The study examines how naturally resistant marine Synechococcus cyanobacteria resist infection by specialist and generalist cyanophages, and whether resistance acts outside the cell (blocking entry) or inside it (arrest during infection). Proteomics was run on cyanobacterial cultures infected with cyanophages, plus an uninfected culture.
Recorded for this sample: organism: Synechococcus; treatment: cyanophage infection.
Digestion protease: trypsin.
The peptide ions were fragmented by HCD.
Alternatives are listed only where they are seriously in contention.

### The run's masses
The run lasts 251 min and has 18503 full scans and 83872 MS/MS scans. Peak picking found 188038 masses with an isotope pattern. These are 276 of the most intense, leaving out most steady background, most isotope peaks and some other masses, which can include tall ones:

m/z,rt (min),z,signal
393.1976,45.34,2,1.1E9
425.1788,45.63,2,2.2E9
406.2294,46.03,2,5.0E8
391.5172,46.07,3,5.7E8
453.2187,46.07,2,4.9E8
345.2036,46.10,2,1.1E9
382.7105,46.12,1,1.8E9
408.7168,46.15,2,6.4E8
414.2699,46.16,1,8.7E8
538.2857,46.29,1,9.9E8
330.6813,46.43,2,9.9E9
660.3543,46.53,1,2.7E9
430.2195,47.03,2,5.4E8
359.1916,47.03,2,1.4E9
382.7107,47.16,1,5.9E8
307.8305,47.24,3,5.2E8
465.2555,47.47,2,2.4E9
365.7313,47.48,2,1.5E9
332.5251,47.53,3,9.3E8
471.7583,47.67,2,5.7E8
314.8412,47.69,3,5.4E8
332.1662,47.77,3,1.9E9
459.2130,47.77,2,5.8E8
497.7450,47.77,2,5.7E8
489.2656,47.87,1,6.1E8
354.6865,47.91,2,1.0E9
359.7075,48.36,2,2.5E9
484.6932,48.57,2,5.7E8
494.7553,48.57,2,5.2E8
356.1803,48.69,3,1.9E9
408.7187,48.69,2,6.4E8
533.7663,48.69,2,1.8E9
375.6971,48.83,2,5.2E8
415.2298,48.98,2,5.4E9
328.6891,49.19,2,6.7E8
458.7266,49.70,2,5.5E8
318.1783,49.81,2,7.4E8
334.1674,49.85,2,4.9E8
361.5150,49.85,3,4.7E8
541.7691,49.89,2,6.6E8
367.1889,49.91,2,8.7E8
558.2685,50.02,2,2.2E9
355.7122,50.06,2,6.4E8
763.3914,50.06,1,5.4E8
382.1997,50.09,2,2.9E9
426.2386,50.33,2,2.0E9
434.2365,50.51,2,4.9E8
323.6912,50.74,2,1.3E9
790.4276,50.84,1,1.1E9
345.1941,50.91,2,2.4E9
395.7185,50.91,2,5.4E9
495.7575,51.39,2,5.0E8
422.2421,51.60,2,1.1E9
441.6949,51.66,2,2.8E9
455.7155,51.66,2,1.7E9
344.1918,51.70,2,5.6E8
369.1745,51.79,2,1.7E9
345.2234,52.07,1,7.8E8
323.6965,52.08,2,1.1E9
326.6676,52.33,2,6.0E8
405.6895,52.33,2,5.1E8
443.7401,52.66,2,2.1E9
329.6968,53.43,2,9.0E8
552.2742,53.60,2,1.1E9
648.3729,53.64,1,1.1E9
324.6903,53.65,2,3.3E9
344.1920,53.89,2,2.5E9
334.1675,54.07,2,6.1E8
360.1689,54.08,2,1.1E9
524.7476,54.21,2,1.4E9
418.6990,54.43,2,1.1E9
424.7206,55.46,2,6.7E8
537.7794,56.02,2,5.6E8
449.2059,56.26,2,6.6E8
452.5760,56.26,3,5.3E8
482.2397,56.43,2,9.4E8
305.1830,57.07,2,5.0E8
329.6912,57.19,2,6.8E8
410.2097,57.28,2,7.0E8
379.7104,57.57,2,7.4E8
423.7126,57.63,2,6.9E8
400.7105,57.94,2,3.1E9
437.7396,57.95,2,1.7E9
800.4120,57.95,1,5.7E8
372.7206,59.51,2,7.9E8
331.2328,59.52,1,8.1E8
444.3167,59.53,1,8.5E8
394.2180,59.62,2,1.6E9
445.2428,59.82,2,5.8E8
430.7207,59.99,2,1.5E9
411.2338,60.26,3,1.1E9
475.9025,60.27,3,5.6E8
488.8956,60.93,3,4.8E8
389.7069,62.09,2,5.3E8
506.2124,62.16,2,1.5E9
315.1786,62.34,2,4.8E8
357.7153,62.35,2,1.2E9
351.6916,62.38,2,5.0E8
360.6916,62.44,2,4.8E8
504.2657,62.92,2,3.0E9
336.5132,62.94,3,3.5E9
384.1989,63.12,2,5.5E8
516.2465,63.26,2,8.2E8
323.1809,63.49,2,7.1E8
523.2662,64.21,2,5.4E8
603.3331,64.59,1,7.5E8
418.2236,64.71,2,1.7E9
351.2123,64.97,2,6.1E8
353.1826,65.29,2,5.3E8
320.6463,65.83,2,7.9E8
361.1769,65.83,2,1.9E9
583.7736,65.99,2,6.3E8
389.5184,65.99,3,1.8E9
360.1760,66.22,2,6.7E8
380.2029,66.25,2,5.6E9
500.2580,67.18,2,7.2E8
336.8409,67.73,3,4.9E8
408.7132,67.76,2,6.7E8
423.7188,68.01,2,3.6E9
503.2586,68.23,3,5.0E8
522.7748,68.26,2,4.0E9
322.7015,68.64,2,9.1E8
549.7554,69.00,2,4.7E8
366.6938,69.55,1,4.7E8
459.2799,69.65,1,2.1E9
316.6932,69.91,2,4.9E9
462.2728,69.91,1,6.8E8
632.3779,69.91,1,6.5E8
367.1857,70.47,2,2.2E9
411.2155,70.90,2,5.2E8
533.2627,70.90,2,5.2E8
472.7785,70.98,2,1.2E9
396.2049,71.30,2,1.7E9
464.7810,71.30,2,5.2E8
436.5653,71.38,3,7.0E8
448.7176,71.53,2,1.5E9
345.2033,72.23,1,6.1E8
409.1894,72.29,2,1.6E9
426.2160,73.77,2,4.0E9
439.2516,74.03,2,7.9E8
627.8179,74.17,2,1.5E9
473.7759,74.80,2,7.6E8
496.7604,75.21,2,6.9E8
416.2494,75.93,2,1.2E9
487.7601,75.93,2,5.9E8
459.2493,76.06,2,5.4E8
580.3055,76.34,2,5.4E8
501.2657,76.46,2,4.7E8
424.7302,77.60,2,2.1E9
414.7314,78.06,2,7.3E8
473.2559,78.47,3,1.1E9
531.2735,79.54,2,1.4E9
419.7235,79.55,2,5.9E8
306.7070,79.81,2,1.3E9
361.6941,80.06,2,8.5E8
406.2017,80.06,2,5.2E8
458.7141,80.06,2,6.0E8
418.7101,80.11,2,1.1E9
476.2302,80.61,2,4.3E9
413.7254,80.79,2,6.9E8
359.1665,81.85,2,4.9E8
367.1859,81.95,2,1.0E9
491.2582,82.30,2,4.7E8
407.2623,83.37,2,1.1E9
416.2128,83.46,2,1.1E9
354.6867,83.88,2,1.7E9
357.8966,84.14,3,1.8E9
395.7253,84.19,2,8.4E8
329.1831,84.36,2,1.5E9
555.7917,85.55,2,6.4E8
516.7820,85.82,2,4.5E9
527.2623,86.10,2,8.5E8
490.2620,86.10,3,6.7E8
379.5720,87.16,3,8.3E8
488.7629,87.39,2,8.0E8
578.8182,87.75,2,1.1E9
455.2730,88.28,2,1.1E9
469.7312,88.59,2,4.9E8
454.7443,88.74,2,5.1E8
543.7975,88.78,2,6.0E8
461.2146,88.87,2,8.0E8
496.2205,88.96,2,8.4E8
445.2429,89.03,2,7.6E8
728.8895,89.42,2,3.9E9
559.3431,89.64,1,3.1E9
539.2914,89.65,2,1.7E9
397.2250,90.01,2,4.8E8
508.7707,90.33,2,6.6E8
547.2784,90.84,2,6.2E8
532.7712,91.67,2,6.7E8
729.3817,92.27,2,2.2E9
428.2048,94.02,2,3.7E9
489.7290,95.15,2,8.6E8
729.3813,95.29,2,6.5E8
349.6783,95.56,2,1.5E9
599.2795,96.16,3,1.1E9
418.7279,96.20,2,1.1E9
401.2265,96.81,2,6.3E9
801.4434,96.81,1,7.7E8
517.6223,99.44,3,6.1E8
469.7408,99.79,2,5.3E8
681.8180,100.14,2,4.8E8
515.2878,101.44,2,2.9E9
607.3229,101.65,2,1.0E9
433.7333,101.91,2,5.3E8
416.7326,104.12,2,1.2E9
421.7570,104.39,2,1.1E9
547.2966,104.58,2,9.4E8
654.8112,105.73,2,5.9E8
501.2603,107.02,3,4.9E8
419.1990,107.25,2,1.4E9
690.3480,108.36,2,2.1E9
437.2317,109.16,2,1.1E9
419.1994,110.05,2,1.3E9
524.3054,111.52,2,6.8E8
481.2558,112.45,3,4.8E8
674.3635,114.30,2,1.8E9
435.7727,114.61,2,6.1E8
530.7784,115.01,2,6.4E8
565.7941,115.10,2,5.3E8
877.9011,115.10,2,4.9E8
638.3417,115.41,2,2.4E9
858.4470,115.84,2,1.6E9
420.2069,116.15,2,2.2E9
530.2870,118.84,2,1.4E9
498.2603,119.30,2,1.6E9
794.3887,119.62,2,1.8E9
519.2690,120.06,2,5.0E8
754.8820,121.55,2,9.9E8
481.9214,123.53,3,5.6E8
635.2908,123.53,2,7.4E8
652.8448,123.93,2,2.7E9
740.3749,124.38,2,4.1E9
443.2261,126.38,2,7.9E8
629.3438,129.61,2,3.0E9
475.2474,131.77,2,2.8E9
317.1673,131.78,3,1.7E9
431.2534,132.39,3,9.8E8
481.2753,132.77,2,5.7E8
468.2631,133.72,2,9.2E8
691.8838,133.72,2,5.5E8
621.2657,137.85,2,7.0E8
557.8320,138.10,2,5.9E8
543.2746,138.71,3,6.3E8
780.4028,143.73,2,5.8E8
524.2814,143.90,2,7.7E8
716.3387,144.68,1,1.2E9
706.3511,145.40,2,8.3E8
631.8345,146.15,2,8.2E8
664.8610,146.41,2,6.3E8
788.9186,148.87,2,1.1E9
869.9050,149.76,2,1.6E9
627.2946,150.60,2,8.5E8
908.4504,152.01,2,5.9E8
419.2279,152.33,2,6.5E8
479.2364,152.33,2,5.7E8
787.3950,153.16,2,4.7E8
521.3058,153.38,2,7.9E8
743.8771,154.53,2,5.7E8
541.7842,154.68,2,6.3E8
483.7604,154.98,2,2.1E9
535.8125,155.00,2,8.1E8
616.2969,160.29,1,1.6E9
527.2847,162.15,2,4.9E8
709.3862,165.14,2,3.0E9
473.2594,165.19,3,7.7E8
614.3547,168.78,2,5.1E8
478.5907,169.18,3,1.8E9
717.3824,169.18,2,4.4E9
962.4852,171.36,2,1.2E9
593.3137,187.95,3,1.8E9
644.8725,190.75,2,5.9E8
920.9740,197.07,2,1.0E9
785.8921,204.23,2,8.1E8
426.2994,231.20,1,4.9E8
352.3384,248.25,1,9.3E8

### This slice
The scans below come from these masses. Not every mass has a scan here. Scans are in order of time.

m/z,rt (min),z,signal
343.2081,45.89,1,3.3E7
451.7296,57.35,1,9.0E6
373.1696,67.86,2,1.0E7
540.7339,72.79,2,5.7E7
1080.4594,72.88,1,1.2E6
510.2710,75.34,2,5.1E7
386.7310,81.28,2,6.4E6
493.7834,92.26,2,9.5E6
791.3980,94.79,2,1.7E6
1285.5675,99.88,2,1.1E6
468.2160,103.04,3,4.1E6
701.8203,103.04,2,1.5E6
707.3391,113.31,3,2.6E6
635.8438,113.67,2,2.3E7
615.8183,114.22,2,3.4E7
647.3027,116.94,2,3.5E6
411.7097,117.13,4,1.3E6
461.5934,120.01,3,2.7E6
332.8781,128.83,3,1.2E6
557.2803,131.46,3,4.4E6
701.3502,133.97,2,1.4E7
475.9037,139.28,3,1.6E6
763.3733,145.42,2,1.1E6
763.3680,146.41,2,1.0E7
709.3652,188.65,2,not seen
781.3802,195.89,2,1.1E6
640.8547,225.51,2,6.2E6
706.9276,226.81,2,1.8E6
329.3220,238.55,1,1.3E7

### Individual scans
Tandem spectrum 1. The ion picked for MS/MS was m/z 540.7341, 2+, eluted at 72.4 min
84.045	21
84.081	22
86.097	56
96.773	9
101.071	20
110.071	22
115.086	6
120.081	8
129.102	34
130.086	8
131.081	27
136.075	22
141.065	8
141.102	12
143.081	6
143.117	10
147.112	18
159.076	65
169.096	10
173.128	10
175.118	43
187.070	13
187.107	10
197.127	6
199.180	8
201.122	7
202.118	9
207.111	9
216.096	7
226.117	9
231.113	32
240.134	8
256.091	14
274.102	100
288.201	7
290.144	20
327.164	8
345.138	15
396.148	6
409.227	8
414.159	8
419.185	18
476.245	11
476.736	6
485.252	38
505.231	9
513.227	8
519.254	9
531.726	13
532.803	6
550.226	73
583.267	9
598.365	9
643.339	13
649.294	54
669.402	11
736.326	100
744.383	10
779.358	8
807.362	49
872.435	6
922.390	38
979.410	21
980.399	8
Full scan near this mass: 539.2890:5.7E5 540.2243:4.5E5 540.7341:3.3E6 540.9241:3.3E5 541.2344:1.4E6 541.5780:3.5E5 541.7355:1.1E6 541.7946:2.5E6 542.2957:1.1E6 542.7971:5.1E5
What each peak is:
* 175.12 = y1
* 290.14 = y2
* 419.19 = y3
* 550.23 = y4
* 649.29 = y5
* 736.33 = y6
* 807.36 = y7
* 922.39 = y8
* 979.41 = y9
* 159.08 = b2
* 274.10 = b3
* 345.14 = b4
* 141.07 = b2-H2O
* 256.09 = b3-H2O
* 414.16 = b5-H2O
* 513.23 = b6-H2O
* 131.08 = a2
* 531.73 = precursor-H2O++
* 169.10 = internal SV-H2O
* 187.07 = internal DA
* 187.11 = internal SV
* 84.05 = Imm-E-H2O
Matches:
  TGDASVMEDR: high, 99%

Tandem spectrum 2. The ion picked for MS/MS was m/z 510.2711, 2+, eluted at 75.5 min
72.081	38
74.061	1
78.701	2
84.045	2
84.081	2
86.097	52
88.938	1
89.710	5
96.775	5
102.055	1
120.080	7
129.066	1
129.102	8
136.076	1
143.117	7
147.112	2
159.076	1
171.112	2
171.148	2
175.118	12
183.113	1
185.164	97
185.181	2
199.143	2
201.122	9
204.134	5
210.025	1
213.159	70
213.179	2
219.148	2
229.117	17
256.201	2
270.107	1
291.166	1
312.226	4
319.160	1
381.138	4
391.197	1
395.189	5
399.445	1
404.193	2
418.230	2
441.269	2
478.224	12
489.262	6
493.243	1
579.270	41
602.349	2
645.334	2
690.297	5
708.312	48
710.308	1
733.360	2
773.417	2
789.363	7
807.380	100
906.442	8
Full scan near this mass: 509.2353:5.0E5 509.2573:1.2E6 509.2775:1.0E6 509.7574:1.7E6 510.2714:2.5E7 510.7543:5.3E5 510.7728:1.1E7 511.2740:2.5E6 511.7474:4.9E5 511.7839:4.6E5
What each peak is:
* 175.12 = y1
* 391.20 = y3
* 478.22 = y4
* 579.27 = y5
* 708.31 = y6
* 807.38 = y7
* 404.19 = y7++
* 906.44 = y8
* 213.16 = b2
* 312.23 = b3
* 441.27 = b4
* 690.30 = y6-H2O
* 789.36 = y7-H2O
* 395.19 = y7-H2O++
* 185.16 = a2
* 171.15 = internal VV-CO
* 199.14 = internal VV
* 201.12 = internal VE-CO
* 229.12 = internal VE
* 72.08 = Imm-V
* 74.06 = Imm-T
* 84.05 = Imm-E-H2O
* 86.10 = Imm-L/I
* 102.06 = Imm-E
Matches:
  LVVETSTDR: high, 99%

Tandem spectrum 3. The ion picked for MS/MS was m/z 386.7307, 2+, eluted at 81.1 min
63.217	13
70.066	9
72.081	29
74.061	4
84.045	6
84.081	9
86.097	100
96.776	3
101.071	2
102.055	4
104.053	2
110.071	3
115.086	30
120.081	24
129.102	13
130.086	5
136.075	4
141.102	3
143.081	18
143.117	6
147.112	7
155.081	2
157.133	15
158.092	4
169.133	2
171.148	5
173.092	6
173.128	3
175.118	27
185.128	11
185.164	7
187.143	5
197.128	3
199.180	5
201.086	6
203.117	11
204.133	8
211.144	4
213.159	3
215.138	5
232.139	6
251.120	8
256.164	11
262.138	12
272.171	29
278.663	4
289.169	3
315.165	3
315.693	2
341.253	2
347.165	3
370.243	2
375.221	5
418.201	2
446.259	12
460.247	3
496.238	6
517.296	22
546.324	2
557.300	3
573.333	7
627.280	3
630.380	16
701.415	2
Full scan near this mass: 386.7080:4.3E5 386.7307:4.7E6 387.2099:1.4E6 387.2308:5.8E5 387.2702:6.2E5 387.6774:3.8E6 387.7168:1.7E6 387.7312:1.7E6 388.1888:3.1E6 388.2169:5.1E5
What each peak is:
* 147.11 = y1
* 262.14 = y2
* 375.22 = y3
* 446.26 = y4
* 517.30 = y5
* 630.38 = y6
* 315.69 = y6++
* 701.42 = y7
* 143.08 = b2
* 256.16 = b3
* 129.10 = y1-H2O
* 130.09 = y1-NH3
* 115.09 = a2
* 157.13 = internal AL-CO
* 185.13 = internal AL
* 84.08 = Imm-K-NH3
* 86.10 = Imm-L/I
Matches:
  AALAAIDK: high, 99%

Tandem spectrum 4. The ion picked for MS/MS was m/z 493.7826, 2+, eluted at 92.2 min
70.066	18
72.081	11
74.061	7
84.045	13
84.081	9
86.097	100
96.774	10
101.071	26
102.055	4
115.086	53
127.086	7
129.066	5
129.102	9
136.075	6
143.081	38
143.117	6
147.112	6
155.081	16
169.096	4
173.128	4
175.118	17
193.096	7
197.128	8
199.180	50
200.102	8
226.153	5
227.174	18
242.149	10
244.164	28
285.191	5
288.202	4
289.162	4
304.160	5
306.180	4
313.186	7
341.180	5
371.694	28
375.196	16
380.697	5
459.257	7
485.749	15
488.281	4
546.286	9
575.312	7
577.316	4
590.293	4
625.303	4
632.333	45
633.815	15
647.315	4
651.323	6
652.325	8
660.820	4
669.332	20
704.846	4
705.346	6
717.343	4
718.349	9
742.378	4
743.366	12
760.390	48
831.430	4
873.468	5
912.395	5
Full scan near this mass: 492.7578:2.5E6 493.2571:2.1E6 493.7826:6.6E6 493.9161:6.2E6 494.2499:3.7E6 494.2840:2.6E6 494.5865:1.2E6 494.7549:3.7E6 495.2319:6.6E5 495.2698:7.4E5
What each peak is:
* 175.12 = y1
* 304.16 = y2
* 375.20 = y3
* 488.28 = y4
* 575.31 = y5
* 632.33 = y6
* 760.39 = y7
* 380.70 = y7++
* 873.47 = y8
* 227.17 = b2
* 742.38 = y7-H2O
* 743.37 = y7-NH3
* 371.69 = y7-H2O++
* 199.18 = a2
* 242.15 = internal LQ
* 84.05 = Imm-E-H2O
* 86.10 = Imm-L/I
* 101.07 = Imm-Q
* 102.06 = Imm-E
Matches:
  LLQGSIAER: high, 99%

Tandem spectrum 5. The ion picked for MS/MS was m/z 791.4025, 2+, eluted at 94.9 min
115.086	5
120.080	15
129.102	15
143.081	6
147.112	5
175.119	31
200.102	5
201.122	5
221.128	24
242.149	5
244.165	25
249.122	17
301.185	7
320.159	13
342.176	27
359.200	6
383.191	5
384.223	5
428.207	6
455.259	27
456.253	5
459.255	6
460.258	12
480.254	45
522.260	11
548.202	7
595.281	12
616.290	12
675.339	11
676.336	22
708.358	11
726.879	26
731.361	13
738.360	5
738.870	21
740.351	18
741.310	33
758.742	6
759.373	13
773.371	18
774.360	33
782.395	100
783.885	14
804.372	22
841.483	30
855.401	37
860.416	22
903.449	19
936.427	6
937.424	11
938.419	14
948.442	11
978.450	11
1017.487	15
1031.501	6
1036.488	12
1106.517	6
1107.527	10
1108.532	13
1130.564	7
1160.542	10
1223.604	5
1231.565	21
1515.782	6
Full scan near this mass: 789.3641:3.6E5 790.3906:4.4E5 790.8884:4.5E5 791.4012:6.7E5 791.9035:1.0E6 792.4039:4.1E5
What each peak is:
* 175.12 = y1
* 359.20 = y3
* 841.48 = y8
* 726.88 = y13++
* 741.31 = b6
* 1223.60 = b11
* 342.18 = y3-NH3
* 782.40 = precursor-H2O++
* 242.15 = internal LAG
Matches:
  ERENPDLLAGQPSR: fairly high, 90%

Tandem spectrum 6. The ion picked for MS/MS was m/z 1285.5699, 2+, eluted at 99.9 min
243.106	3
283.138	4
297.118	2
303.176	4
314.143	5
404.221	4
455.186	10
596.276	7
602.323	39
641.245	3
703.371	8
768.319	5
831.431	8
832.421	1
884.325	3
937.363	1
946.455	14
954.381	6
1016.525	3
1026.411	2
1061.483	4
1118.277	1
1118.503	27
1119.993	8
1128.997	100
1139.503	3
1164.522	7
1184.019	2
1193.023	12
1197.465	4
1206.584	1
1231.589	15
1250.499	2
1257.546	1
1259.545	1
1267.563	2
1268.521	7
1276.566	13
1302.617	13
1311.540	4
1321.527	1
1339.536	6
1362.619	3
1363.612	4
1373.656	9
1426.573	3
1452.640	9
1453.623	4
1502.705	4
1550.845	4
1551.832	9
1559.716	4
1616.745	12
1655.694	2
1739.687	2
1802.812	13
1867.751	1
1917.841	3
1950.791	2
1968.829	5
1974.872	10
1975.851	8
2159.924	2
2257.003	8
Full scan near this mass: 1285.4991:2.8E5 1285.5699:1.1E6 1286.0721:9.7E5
What each peak is:
* 303.18 = y2
* 404.22 = y3
* 602.32 = y5
* 703.37 = y6
* 831.43 = y7
* 946.46 = y8
* 1061.48 = y9
* 1118.50 = y10
* 1231.59 = y11
* 1302.62 = y12
* 1373.66 = y13
* 1502.71 = y14
* 1559.72 = y15
* 1616.75 = y16
* 1802.81 = y18
* 1917.84 = y19
* 1974.87 = y20
* 2159.92 = y22
* 2257.00 = y23
* 1129.00 = y23++
* 1164.52 = y24++
* 1193.02 = y25++
* 243.11 = b3
* 314.14 = b4
* 596.28 = b7
* 768.32 = b9
* 954.38 = b11
* 1197.47 = b14
* 1268.52 = b15
* 1339.54 = b16
* 1452.64 = b17
* 1739.69 = b20
* 1867.75 = b21
* 1968.83 = b22
* 1119.99 = y23-H2O++
* 1184.02 = y25-H2O++
* 297.12 = b4-NH3
* 937.36 = b11-NH3
* 1250.50 = b15-H2O
* 1321.53 = b16-H2O
* 1950.79 = b22-H2O
* 1276.57 = precursor-H2O++
* 283.14 = internal PGQ
* 455.19 = internal PGQGD
Matches:
  GQGAPGQGDGEGGEAALGDDQTPTTQR: high, 99%

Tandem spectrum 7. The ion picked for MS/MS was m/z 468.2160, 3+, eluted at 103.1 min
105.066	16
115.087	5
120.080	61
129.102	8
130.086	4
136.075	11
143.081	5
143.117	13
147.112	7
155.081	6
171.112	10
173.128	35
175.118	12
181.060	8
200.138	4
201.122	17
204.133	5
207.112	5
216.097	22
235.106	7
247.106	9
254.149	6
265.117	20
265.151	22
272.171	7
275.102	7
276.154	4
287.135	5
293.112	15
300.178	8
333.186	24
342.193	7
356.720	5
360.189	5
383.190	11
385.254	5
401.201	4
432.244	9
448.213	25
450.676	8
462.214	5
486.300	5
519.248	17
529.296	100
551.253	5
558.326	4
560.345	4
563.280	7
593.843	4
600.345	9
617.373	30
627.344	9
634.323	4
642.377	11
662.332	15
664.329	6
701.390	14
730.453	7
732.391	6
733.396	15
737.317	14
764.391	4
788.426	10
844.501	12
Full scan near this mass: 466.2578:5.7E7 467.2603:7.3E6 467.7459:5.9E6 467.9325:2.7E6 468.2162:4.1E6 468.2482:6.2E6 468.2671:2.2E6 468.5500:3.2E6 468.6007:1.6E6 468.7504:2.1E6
What each peak is:
* 175.12 = y1
* 333.19 = y3
* 448.21 = y4
* 519.25 = y5
* 462.21 = y9++
* 551.25 = b6
* 737.32 = b8
* 216.10 = y4-NH3++
* 120.08 = Imm-F
Matches:
  GDGHIAADFADGTR: high, 99%

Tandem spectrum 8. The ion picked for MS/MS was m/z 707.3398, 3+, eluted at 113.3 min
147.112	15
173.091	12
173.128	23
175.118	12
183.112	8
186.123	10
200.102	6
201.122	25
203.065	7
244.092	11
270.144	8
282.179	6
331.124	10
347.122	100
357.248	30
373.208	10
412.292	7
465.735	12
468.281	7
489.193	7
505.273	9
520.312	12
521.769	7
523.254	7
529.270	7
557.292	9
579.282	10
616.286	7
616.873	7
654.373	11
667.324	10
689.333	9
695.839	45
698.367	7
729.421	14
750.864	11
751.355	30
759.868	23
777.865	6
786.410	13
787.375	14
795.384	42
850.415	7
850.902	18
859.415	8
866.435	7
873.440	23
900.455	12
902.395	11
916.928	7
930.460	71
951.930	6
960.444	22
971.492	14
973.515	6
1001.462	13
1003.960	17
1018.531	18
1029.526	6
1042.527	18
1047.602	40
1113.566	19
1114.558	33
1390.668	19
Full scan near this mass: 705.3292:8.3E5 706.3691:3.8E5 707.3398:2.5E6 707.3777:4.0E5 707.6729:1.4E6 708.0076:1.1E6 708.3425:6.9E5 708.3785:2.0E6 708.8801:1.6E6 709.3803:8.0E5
What each peak is:
* 147.11 = y1
* 357.25 = y3
* 520.31 = y4
* 786.41 = y6
* 900.46 = y7
* 971.49 = y8
* 1042.53 = y9
* 521.77 = y9++
* 1113.57 = y10
* 667.32 = y12++
* 1390.67 = y13
* 695.84 = y13++
* 759.87 = y14++
* 795.38 = y15++
* 859.42 = y16++
* 916.93 = y17++
* 960.44 = y18++
* 1003.96 = y19++
* 201.12 = b2
* 750.86 = y14-H2O++
* 751.36 = y14-NH3++
* 850.42 = y16-H2O++
* 850.90 = y16-NH3++
* 951.93 = y18-NH3++
* 183.11 = b2-H2O
* 270.14 = b3-H2O
* 173.13 = a2
* 200.10 = internal QA
* 203.07 = internal SD
* 244.09 = internal DQ
* 331.12 = internal SDQ
Matches:
  LSSDQAQGGYAAANHEYPLK: high, 99%

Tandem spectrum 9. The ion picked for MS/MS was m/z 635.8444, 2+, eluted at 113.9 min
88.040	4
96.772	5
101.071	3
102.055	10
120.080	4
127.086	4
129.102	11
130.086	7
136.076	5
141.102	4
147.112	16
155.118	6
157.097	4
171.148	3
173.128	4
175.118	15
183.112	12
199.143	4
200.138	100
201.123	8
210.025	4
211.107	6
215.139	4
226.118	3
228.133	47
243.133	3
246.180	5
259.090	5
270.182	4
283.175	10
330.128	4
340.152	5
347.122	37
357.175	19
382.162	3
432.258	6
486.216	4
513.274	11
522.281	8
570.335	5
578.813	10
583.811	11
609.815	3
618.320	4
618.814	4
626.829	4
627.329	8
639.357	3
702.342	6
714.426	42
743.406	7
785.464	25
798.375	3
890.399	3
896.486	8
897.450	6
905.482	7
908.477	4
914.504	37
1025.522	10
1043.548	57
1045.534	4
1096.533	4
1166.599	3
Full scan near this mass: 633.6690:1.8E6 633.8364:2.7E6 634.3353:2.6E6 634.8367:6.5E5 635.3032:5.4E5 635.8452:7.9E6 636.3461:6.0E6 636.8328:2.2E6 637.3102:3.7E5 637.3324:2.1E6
What each peak is:
* 147.11 = y1
* 246.18 = y2
* 432.26 = y3
* 714.43 = y5
* 785.46 = y6
* 914.50 = y7
* 1043.55 = y8
* 522.28 = y8++
* 578.81 = y9++
* 228.13 = b2
* 357.18 = b3
* 486.22 = b4
* 129.10 = y1-H2O
* 130.09 = y1-NH3
* 896.49 = y7-H2O
* 513.27 = y8-H2O++
* 211.11 = b2-NH3
* 340.15 = b3-NH3
* 200.14 = a2
* 626.83 = precursor-H2O++
* 627.33 = precursor-NH3++
* 215.14 = internal LE-CO
* 243.13 = internal LE
* 259.09 = internal EE
* 283.18 = internal PK(+57.02)
* 330.13 = internal EEA
* 102.06 = Imm-E
Matches:
  NLEEAPK(+57.02)WVK: medium, 75%

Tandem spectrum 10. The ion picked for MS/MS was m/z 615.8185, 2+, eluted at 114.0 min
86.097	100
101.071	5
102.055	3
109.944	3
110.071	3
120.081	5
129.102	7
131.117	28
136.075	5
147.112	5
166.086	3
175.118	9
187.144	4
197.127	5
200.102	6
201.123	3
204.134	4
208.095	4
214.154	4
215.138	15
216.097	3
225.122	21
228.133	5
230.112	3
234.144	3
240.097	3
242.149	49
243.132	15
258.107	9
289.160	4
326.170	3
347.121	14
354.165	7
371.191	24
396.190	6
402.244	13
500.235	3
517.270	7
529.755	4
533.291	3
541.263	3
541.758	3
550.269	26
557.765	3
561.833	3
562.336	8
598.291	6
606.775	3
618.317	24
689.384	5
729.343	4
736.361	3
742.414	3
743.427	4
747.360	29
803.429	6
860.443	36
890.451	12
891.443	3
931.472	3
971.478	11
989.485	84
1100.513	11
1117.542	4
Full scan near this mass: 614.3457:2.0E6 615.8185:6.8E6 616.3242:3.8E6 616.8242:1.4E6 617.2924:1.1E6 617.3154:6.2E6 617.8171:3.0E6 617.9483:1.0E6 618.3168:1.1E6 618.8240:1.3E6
What each peak is:
* 175.12 = y1
* 289.16 = y2
* 402.24 = y3
* 517.27 = y4
* 618.32 = y5
* 747.36 = y6
* 860.44 = y7
* 989.49 = y8
* 1117.54 = y9
* 242.15 = b2
* 371.19 = b3
* 729.34 = y6-H2O
* 971.48 = y8-H2O
* 1100.51 = y9-NH3
* 550.27 = y9-H2O++
* 225.12 = b2-NH3
* 354.17 = b3-NH3
* 214.15 = a2
* 215.14 = internal EL-CO
* 228.13 = internal LN
* 230.11 = internal QE-CO
* 240.10 = internal QE-H2O
* 243.13 = internal EL
* 258.11 = internal QE
* 500.24 = internal QELE
* 86.10 = Imm-L/I
* 101.07 = Imm-Q
* 102.06 = Imm-E
Matches:
  IQELETDLNR: high, 99%

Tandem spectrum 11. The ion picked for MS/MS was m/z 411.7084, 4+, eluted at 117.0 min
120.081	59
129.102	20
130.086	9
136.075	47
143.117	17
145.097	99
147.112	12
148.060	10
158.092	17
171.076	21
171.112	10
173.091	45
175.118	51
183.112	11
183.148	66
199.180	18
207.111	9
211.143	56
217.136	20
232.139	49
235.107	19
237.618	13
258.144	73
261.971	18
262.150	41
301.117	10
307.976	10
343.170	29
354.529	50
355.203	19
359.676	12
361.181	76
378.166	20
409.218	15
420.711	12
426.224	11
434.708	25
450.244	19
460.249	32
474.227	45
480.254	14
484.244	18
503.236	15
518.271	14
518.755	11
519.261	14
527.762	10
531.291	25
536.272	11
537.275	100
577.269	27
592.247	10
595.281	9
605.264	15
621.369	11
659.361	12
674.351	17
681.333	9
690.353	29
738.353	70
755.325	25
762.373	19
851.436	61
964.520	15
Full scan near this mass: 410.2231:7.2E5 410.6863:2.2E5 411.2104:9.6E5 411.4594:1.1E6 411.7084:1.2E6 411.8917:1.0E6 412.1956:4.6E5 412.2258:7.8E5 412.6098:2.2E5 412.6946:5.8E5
What each peak is:
* 175.12 = y1
* 232.14 = y2
* 361.18 = y3
* 460.25 = y4
* 755.33 = b6
* 378.17 = b6++
* 434.71 = b7++
* 484.24 = b8++
* 527.76 = b9++
* 158.09 = y1-NH3
* 343.17 = y3-H2O
* 518.76 = b9-H2O++
* 136.08 = Imm-Y
* 519.26 = b9-H2O++ 13C
Matches:
  YSHVMHIVSQVEGR via the M+2 peak: fairly high, 95%

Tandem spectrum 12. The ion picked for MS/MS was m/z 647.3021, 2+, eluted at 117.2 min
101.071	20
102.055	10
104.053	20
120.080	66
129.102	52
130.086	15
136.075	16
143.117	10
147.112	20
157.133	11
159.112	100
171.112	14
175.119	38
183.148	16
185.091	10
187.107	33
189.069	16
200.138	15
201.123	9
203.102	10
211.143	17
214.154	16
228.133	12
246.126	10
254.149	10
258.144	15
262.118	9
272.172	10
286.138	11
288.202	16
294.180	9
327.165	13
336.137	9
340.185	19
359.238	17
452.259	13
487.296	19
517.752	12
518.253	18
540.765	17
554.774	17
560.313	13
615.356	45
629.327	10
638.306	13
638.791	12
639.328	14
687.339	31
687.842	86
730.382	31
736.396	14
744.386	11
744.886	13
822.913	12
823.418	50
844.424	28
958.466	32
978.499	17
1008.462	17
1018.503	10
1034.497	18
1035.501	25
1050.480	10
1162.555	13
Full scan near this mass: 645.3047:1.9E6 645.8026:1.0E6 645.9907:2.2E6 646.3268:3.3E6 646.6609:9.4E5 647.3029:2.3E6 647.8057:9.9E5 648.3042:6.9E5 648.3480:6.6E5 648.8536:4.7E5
What each peak is:
* 175.12 = y1
* 288.20 = y2
* 359.24 = y3
* 487.30 = y4
* 615.36 = y6
* 730.38 = y7
* 844.42 = y8
* 958.47 = y9
* 1162.56 = y11
* 189.07 = b2
* 336.14 = b3
* 638.79 = precursor-NH3++
* 101.07 = Imm-Q
* 104.05 = Imm-M
* 120.08 = Imm-F
Matches:
  MGFNNDGAQALR: high, 99%

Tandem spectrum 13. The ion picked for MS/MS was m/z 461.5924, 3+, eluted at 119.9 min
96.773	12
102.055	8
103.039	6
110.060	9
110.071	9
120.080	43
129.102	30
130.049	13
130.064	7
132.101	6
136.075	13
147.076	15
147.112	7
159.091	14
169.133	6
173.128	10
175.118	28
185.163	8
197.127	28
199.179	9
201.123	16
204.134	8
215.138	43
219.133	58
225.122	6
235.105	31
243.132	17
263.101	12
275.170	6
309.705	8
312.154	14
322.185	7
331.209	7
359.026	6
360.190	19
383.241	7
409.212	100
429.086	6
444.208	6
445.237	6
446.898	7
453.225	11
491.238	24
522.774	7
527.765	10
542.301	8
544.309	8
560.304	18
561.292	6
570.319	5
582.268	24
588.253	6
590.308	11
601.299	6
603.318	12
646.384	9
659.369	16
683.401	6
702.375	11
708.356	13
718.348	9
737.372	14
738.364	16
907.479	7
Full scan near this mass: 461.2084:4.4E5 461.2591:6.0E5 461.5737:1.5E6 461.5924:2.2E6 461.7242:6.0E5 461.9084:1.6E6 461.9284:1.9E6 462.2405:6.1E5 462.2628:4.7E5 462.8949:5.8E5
What each peak is:
* 175.12 = y1
* 331.21 = y3
* 491.24 = y4
* 590.31 = y5
* 737.37 = y6
* 907.48 = y8
* 522.77 = y9++
* 110.07 = Imm-H
* 120.08 = Imm-F
Matches:
  KIPHGLFVC(+57.02)GVR: high, 99%

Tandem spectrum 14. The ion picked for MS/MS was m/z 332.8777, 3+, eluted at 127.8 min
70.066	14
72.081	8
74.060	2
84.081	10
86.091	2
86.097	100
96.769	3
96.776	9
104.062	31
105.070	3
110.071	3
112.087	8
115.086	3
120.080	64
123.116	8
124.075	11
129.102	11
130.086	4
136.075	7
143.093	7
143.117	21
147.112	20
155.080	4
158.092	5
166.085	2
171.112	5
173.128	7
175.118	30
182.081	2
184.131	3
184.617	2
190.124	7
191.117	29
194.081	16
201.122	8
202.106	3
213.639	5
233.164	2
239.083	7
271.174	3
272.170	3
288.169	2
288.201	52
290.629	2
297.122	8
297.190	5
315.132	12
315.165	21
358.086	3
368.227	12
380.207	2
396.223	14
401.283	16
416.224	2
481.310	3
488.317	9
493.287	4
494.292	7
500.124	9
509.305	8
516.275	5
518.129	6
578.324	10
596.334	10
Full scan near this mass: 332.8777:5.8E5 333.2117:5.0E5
What each peak is:
* 175.12 = y1
* 288.20 = y2
* 401.28 = y3
* 201.12 = b2
* 158.09 = y1-NH3
* 271.17 = y2-NH3
* 173.13 = a2
* 74.06 = Imm-T
* 86.10 = Imm-L/I
* 110.07 = Imm-H
* 112.09 = Imm-R-NH3
Matches:
  SIRHTLLR via the M+1 peak: high, 98%

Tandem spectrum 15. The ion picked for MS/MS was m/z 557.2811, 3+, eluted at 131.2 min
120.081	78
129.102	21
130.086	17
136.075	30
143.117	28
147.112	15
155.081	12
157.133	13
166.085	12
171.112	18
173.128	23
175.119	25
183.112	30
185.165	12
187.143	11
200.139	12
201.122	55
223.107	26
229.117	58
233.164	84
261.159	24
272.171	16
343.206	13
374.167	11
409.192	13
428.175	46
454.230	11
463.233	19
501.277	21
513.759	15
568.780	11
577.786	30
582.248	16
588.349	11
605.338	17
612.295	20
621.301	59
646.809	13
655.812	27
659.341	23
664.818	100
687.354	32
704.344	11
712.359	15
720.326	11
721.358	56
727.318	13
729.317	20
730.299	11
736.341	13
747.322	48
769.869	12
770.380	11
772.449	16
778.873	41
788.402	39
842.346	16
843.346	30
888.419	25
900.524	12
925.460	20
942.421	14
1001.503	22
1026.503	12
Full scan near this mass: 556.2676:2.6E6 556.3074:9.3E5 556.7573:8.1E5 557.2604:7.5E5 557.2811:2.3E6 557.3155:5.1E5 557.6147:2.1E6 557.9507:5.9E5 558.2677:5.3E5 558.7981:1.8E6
What each peak is:
* 175.12 = y1
* 272.17 = y2
* 343.21 = y3
* 501.28 = y5
* 687.35 = y6
* 788.40 = y7
* 925.46 = y8
* 463.23 = y8++
* 1026.50 = y9
* 513.76 = y9++
* 577.79 = y11++
* 621.30 = y12++
* 664.82 = y13++
* 721.36 = y14++
* 778.87 = y15++
* 229.12 = b2
* 454.23 = y8-H2O++
* 568.78 = y11-H2O++
* 612.30 = y12-H2O++
* 655.81 = y13-H2O++
* 712.36 = y14-H2O++
* 769.87 = y15-H2O++
* 201.12 = a2
Matches:
  LDLSSGATHTWSAAPR: high, 99%

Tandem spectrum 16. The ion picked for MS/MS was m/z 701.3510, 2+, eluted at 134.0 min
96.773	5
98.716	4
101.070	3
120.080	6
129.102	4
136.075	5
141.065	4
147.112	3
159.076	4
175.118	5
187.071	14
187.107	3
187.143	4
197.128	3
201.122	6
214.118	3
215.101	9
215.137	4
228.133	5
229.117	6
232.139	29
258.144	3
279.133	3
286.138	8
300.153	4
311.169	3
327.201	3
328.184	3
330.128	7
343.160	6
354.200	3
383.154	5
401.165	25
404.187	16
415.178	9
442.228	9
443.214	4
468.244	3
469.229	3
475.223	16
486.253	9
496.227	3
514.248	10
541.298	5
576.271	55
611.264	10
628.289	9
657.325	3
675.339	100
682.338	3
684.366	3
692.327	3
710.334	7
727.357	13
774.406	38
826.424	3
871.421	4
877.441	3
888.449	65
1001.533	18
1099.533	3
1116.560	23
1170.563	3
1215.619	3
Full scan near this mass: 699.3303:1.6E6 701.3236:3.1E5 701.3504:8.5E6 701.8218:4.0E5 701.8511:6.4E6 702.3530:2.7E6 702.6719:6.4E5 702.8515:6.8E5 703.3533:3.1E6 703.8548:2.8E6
What each peak is:
* 175.12 = y1
* 232.14 = y2
* 404.19 = y4
* 475.22 = y5
* 576.27 = y6
* 675.34 = y7
* 774.41 = y8
* 888.45 = y9
* 1001.53 = y10
* 1116.56 = y11
* 1215.62 = y12
* 187.07 = b2
* 286.14 = b3
* 401.17 = b4
* 514.25 = b5
* 628.29 = b6
* 727.36 = b7
* 826.42 = b8
* 1170.56 = b12
* 657.33 = y7-H2O
* 871.42 = y9-NH3
* 1099.53 = y11-NH3
* 383.15 = b4-H2O
* 611.26 = b6-NH3
* 710.33 = b7-NH3
* 159.08 = a2
* 258.14 = a3
* 486.25 = a5
* 187.11 = internal DV-CO
* 201.12 = internal VT
* 214.12 = internal NV
* 215.10 = internal DV
* 228.13 = internal LN
* 229.12 = internal DL
* 327.20 = internal LNV
* 328.18 = internal VDL
* 330.13 = internal DVD
* 343.16 = internal DLN
* 442.23 = internal VDLN
* 443.21 = internal DVDL
Matches:
  ADVDLNVVTAGDGR: high, 99%

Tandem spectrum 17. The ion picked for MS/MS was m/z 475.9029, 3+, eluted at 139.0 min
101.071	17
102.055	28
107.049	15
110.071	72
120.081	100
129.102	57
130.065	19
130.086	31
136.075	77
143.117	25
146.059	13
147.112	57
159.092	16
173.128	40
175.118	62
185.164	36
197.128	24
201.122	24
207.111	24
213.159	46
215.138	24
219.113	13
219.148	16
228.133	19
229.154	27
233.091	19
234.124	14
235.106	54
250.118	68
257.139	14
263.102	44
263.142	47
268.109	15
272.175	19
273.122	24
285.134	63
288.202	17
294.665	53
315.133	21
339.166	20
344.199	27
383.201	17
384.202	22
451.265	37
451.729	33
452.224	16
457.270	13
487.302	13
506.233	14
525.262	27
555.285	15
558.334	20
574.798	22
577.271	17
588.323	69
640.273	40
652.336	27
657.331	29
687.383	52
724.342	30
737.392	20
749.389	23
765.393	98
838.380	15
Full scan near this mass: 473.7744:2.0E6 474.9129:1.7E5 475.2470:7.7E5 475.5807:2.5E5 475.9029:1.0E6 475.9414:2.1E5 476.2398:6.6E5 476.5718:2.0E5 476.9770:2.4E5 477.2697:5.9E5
What each peak is:
* 147.11 = y1
* 765.39 = y6
* 383.20 = y6++
* 451.73 = y7++
* 525.26 = y8++
* 574.80 = y9++
* 129.10 = y1-H2O
* 130.09 = y1-NH3
* 229.15 = y2-NH3
* 506.23 = b4-H2O
* 250.12 = a2
* 384.20 = internal VFH
* 101.07 = Imm-Q
* 110.07 = Imm-H
* 120.08 = Imm-F
* 136.08 = Imm-Y
Matches:
  NYVFHPYQMVK: high, 99%

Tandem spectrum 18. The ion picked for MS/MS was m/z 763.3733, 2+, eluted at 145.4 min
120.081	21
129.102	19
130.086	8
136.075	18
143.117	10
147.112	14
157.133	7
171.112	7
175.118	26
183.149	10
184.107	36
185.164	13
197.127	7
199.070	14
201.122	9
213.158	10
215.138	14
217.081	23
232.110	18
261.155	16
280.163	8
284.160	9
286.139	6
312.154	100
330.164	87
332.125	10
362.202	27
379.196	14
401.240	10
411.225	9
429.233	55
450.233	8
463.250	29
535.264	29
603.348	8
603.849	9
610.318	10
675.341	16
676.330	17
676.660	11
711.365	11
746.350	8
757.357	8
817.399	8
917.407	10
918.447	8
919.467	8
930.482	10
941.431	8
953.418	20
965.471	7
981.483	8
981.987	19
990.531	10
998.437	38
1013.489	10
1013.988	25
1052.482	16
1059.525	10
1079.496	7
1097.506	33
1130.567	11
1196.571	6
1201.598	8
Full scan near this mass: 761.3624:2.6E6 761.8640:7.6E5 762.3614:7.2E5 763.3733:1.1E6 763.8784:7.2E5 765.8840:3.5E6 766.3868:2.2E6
What each peak is:
* 261.16 = y2
* 362.20 = y3
* 463.25 = y4
* 610.32 = y5
* 711.37 = y6
* 998.44 = y9
* 1097.51 = y10
* 1196.57 = y11
* 217.08 = b2
* 330.16 = b3
* 429.23 = b4
* 1079.50 = y10-H2O
* 199.07 = b2-H2O
* 312.15 = b3-H2O
* 411.23 = b4-H2O
* 401.24 = a4
* 185.16 = internal LV-CO
* 197.13 = internal TL-H2O
* 213.16 = internal LV
* 215.14 = internal TL
* 120.08 = Imm-F
Matches:
  DTLVVGDDTFTTKN: high, 99%

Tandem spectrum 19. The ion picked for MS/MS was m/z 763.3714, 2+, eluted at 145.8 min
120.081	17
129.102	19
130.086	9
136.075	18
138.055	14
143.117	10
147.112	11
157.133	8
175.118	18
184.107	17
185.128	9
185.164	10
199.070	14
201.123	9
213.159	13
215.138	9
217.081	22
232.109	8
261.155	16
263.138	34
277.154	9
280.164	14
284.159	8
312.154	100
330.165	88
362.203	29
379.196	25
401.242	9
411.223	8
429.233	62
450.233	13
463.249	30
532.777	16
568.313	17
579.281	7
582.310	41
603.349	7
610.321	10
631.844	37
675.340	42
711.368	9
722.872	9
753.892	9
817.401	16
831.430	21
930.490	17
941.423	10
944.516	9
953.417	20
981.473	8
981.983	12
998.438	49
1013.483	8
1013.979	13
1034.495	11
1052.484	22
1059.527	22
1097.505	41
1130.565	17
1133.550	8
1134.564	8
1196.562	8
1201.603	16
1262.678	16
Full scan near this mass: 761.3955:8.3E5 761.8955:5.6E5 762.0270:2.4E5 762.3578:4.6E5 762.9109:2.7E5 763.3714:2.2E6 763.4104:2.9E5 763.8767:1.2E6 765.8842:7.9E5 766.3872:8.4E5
Same precursor as scan 18 and at about the same time. Recurring here: scan 18's b4, y2, y3, y4, y5, y6, y9 and y10.
What each peak is:
* 261.16 = y2
* 362.20 = y3
* 463.25 = y4
* 610.32 = y5
* 711.37 = y6
* 941.42 = y8
* 998.44 = y9
* 1097.51 = y10
* 217.08 = b2
* 330.17 = b3
* 429.23 = b4
* 199.07 = b2-H2O
* 312.15 = b3-H2O
* 411.22 = b4-H2O
* 185.16 = internal LV-CO
* 213.16 = internal LV
* 215.14 = internal TL
* 120.08 = Imm-F
Matches:
  DTLVVGDDTFTTKN: high, 99%

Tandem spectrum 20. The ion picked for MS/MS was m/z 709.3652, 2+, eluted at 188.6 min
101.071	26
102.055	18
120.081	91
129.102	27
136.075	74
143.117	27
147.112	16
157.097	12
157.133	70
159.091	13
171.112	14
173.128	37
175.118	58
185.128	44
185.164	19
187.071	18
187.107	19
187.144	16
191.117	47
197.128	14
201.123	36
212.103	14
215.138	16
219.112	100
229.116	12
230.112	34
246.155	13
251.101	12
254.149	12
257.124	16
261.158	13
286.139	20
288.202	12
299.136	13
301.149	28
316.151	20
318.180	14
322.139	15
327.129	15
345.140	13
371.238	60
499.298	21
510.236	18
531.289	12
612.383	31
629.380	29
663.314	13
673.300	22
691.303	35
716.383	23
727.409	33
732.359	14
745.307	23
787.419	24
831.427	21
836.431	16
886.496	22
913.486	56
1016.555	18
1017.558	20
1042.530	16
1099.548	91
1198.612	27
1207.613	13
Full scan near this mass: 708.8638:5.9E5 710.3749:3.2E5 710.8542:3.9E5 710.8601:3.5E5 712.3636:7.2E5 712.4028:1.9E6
What each peak is:
* 175.12 = y1
* 371.24 = y3
* 499.30 = y4
* 612.38 = y5
* 727.41 = y6
* 913.49 = y7
* 1042.53 = y8
* 1099.55 = y9
* 1198.61 = y10
* 219.11 = b2
* 318.18 = b3
* 191.12 = a2
* 286.14 = internal VGE
* 101.07 = Imm-Q
* 102.06 = Imm-E
* 120.08 = Imm-F
* 159.09 = Imm-W
Matches:
  FAVGEWDLQPVR via the M+1 peak: high, 99%

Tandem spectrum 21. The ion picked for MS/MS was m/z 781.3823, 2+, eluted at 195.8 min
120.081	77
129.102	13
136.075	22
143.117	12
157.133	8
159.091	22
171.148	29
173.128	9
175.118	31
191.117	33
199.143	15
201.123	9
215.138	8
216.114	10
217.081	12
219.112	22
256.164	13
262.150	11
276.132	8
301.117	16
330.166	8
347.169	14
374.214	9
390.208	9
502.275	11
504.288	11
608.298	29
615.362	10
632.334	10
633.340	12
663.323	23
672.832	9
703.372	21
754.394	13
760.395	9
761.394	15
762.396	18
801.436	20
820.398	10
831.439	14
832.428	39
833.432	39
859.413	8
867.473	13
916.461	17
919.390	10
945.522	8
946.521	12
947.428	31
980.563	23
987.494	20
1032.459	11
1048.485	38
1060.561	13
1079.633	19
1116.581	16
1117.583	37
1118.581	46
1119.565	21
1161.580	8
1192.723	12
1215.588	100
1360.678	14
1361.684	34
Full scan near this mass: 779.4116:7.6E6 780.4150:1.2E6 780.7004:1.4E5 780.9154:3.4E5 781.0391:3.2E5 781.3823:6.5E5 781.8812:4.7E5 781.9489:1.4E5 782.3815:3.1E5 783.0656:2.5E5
What each peak is:
* 175.12 = y1
* 374.21 = y3
* 502.28 = y4
* 801.44 = y6
* 916.46 = y7
* 987.49 = y8
* 1215.59 = y10
* 608.30 = y10++
* 219.11 = b2
* 347.17 = b3
* 663.32 = y11-H2O++
* 191.12 = a2
* 120.08 = Imm-F
* 159.09 = Imm-W
Matches:
  AFQPMADWLQAQR: high, 99%

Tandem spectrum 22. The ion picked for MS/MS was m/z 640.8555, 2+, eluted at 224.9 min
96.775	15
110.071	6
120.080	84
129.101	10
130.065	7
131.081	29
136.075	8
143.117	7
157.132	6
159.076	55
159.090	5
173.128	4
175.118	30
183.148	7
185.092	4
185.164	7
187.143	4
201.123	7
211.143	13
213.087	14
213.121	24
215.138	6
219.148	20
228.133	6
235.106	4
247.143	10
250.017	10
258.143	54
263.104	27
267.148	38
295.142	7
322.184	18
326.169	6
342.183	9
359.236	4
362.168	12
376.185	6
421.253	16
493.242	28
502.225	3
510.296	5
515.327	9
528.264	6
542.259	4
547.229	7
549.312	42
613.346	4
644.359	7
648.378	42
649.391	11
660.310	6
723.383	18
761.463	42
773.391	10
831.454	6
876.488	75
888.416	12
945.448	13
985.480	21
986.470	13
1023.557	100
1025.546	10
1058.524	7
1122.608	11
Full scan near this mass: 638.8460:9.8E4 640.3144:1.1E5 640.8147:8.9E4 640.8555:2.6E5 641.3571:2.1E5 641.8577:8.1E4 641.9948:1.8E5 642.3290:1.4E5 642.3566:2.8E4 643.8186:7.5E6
What each peak is:
* 175.12 = y1
* 322.18 = y2
* 421.25 = y3
* 549.31 = y4
* 648.38 = y5
* 761.46 = y6
* 876.49 = y7
* 1023.56 = y8
* 159.08 = b2
* 258.14 = b3
* 502.23 = b5-H2O
* 131.08 = a2
* 219.15 = internal VF-CO
* 228.13 = internal VQ
* 247.14 = internal VF
* 362.17 = internal VFD
* 376.19 = internal FDL
* 120.08 = Imm-F
Matches:
  SAVFDLVQVFR: high, 99%

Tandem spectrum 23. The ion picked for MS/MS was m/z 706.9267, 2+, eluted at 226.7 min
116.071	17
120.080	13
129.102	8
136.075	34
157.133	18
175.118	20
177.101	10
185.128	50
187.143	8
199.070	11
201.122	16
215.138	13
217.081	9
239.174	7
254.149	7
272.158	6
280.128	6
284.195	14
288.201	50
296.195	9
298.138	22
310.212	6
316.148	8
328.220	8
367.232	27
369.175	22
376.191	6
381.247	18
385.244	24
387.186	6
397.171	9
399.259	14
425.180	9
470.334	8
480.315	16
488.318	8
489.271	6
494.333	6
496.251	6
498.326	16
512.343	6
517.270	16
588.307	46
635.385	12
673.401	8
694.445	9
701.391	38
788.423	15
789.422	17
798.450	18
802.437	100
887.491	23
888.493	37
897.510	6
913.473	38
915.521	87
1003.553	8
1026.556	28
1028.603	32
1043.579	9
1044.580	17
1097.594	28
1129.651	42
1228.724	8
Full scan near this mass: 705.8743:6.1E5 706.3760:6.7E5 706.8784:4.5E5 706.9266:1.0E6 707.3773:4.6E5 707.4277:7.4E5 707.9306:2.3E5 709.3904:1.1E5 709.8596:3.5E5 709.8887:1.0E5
What each peak is:
* 175.12 = y1
* 288.20 = y2
* 517.27 = y4
* 588.31 = y5
* 701.39 = y6
* 802.44 = y7
* 915.52 = y8
* 1028.60 = y9
* 1129.65 = y10
* 1228.72 = y11
* 185.13 = b2
* 284.20 = b3
* 385.24 = b4
* 498.33 = b5
* 897.51 = y8-H2O
* 367.23 = b4-H2O
* 480.32 = b5-H2O
* 694.45 = b7-H2O
* 157.13 = a2
* 470.33 = a5
* 187.14 = internal TL-CO
* 201.12 = internal VT
* 215.14 = internal TL
* 254.15 = internal AVT-H2O
* 272.16 = internal AVT
* 310.21 = internal TLL-H2O
* 328.22 = internal TLL
* 399.26 = internal LTIA
Matches:
  LAVTLLTIANDIR: high, 99%
Further peaks fit a co-eluting peptide: GFYGVVDALINSR [z=2] - y3 376.19, b4 425.18, y7 788.42, y8 887.49, y10 1043.58

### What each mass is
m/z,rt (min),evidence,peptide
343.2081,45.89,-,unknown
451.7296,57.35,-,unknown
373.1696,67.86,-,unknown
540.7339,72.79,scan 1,TGDASVMEDR
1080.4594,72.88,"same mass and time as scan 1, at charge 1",TGDASVMEDR
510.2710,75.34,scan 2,LVVETSTDR
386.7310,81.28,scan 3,AALAAIDK
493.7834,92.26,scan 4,LLQGSIAER
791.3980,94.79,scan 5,ERENPDLLAGQPSR
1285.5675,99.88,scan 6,GQGAPGQGDGEGGEAALGDDQTPTTQR
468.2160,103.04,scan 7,GDGHIAADFADGTR
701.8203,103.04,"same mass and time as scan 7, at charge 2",GDGHIAADFADGTR
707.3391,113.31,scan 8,LSSDQAQGGYAAANHEYPLK
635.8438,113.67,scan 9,NLEEAPK(+57.02)WVK (uncertain)
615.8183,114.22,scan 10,IQELETDLNR
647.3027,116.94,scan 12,MGFNNDGAQALR
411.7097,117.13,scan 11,YSHVMHIVSQVEGR via the M+2 peak
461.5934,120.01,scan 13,KIPHGLFVC(+57.02)GVR
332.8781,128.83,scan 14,SIRHTLLR via the M+1 peak
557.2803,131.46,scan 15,LDLSSGATHTWSAAPR
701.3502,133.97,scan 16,ADVDLNVVTAGDGR
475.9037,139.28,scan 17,NYVFHPYQMVK
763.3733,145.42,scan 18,DTLVVGDDTFTTKN
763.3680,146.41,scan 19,DTLVVGDDTFTTKN
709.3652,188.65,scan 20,FAVGEWDLQPVR via the M+1 peak
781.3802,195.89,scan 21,AFQPMADWLQAQR
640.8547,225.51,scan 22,SAVFDLVQVFR
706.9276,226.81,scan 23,LAVTLLTIANDIR
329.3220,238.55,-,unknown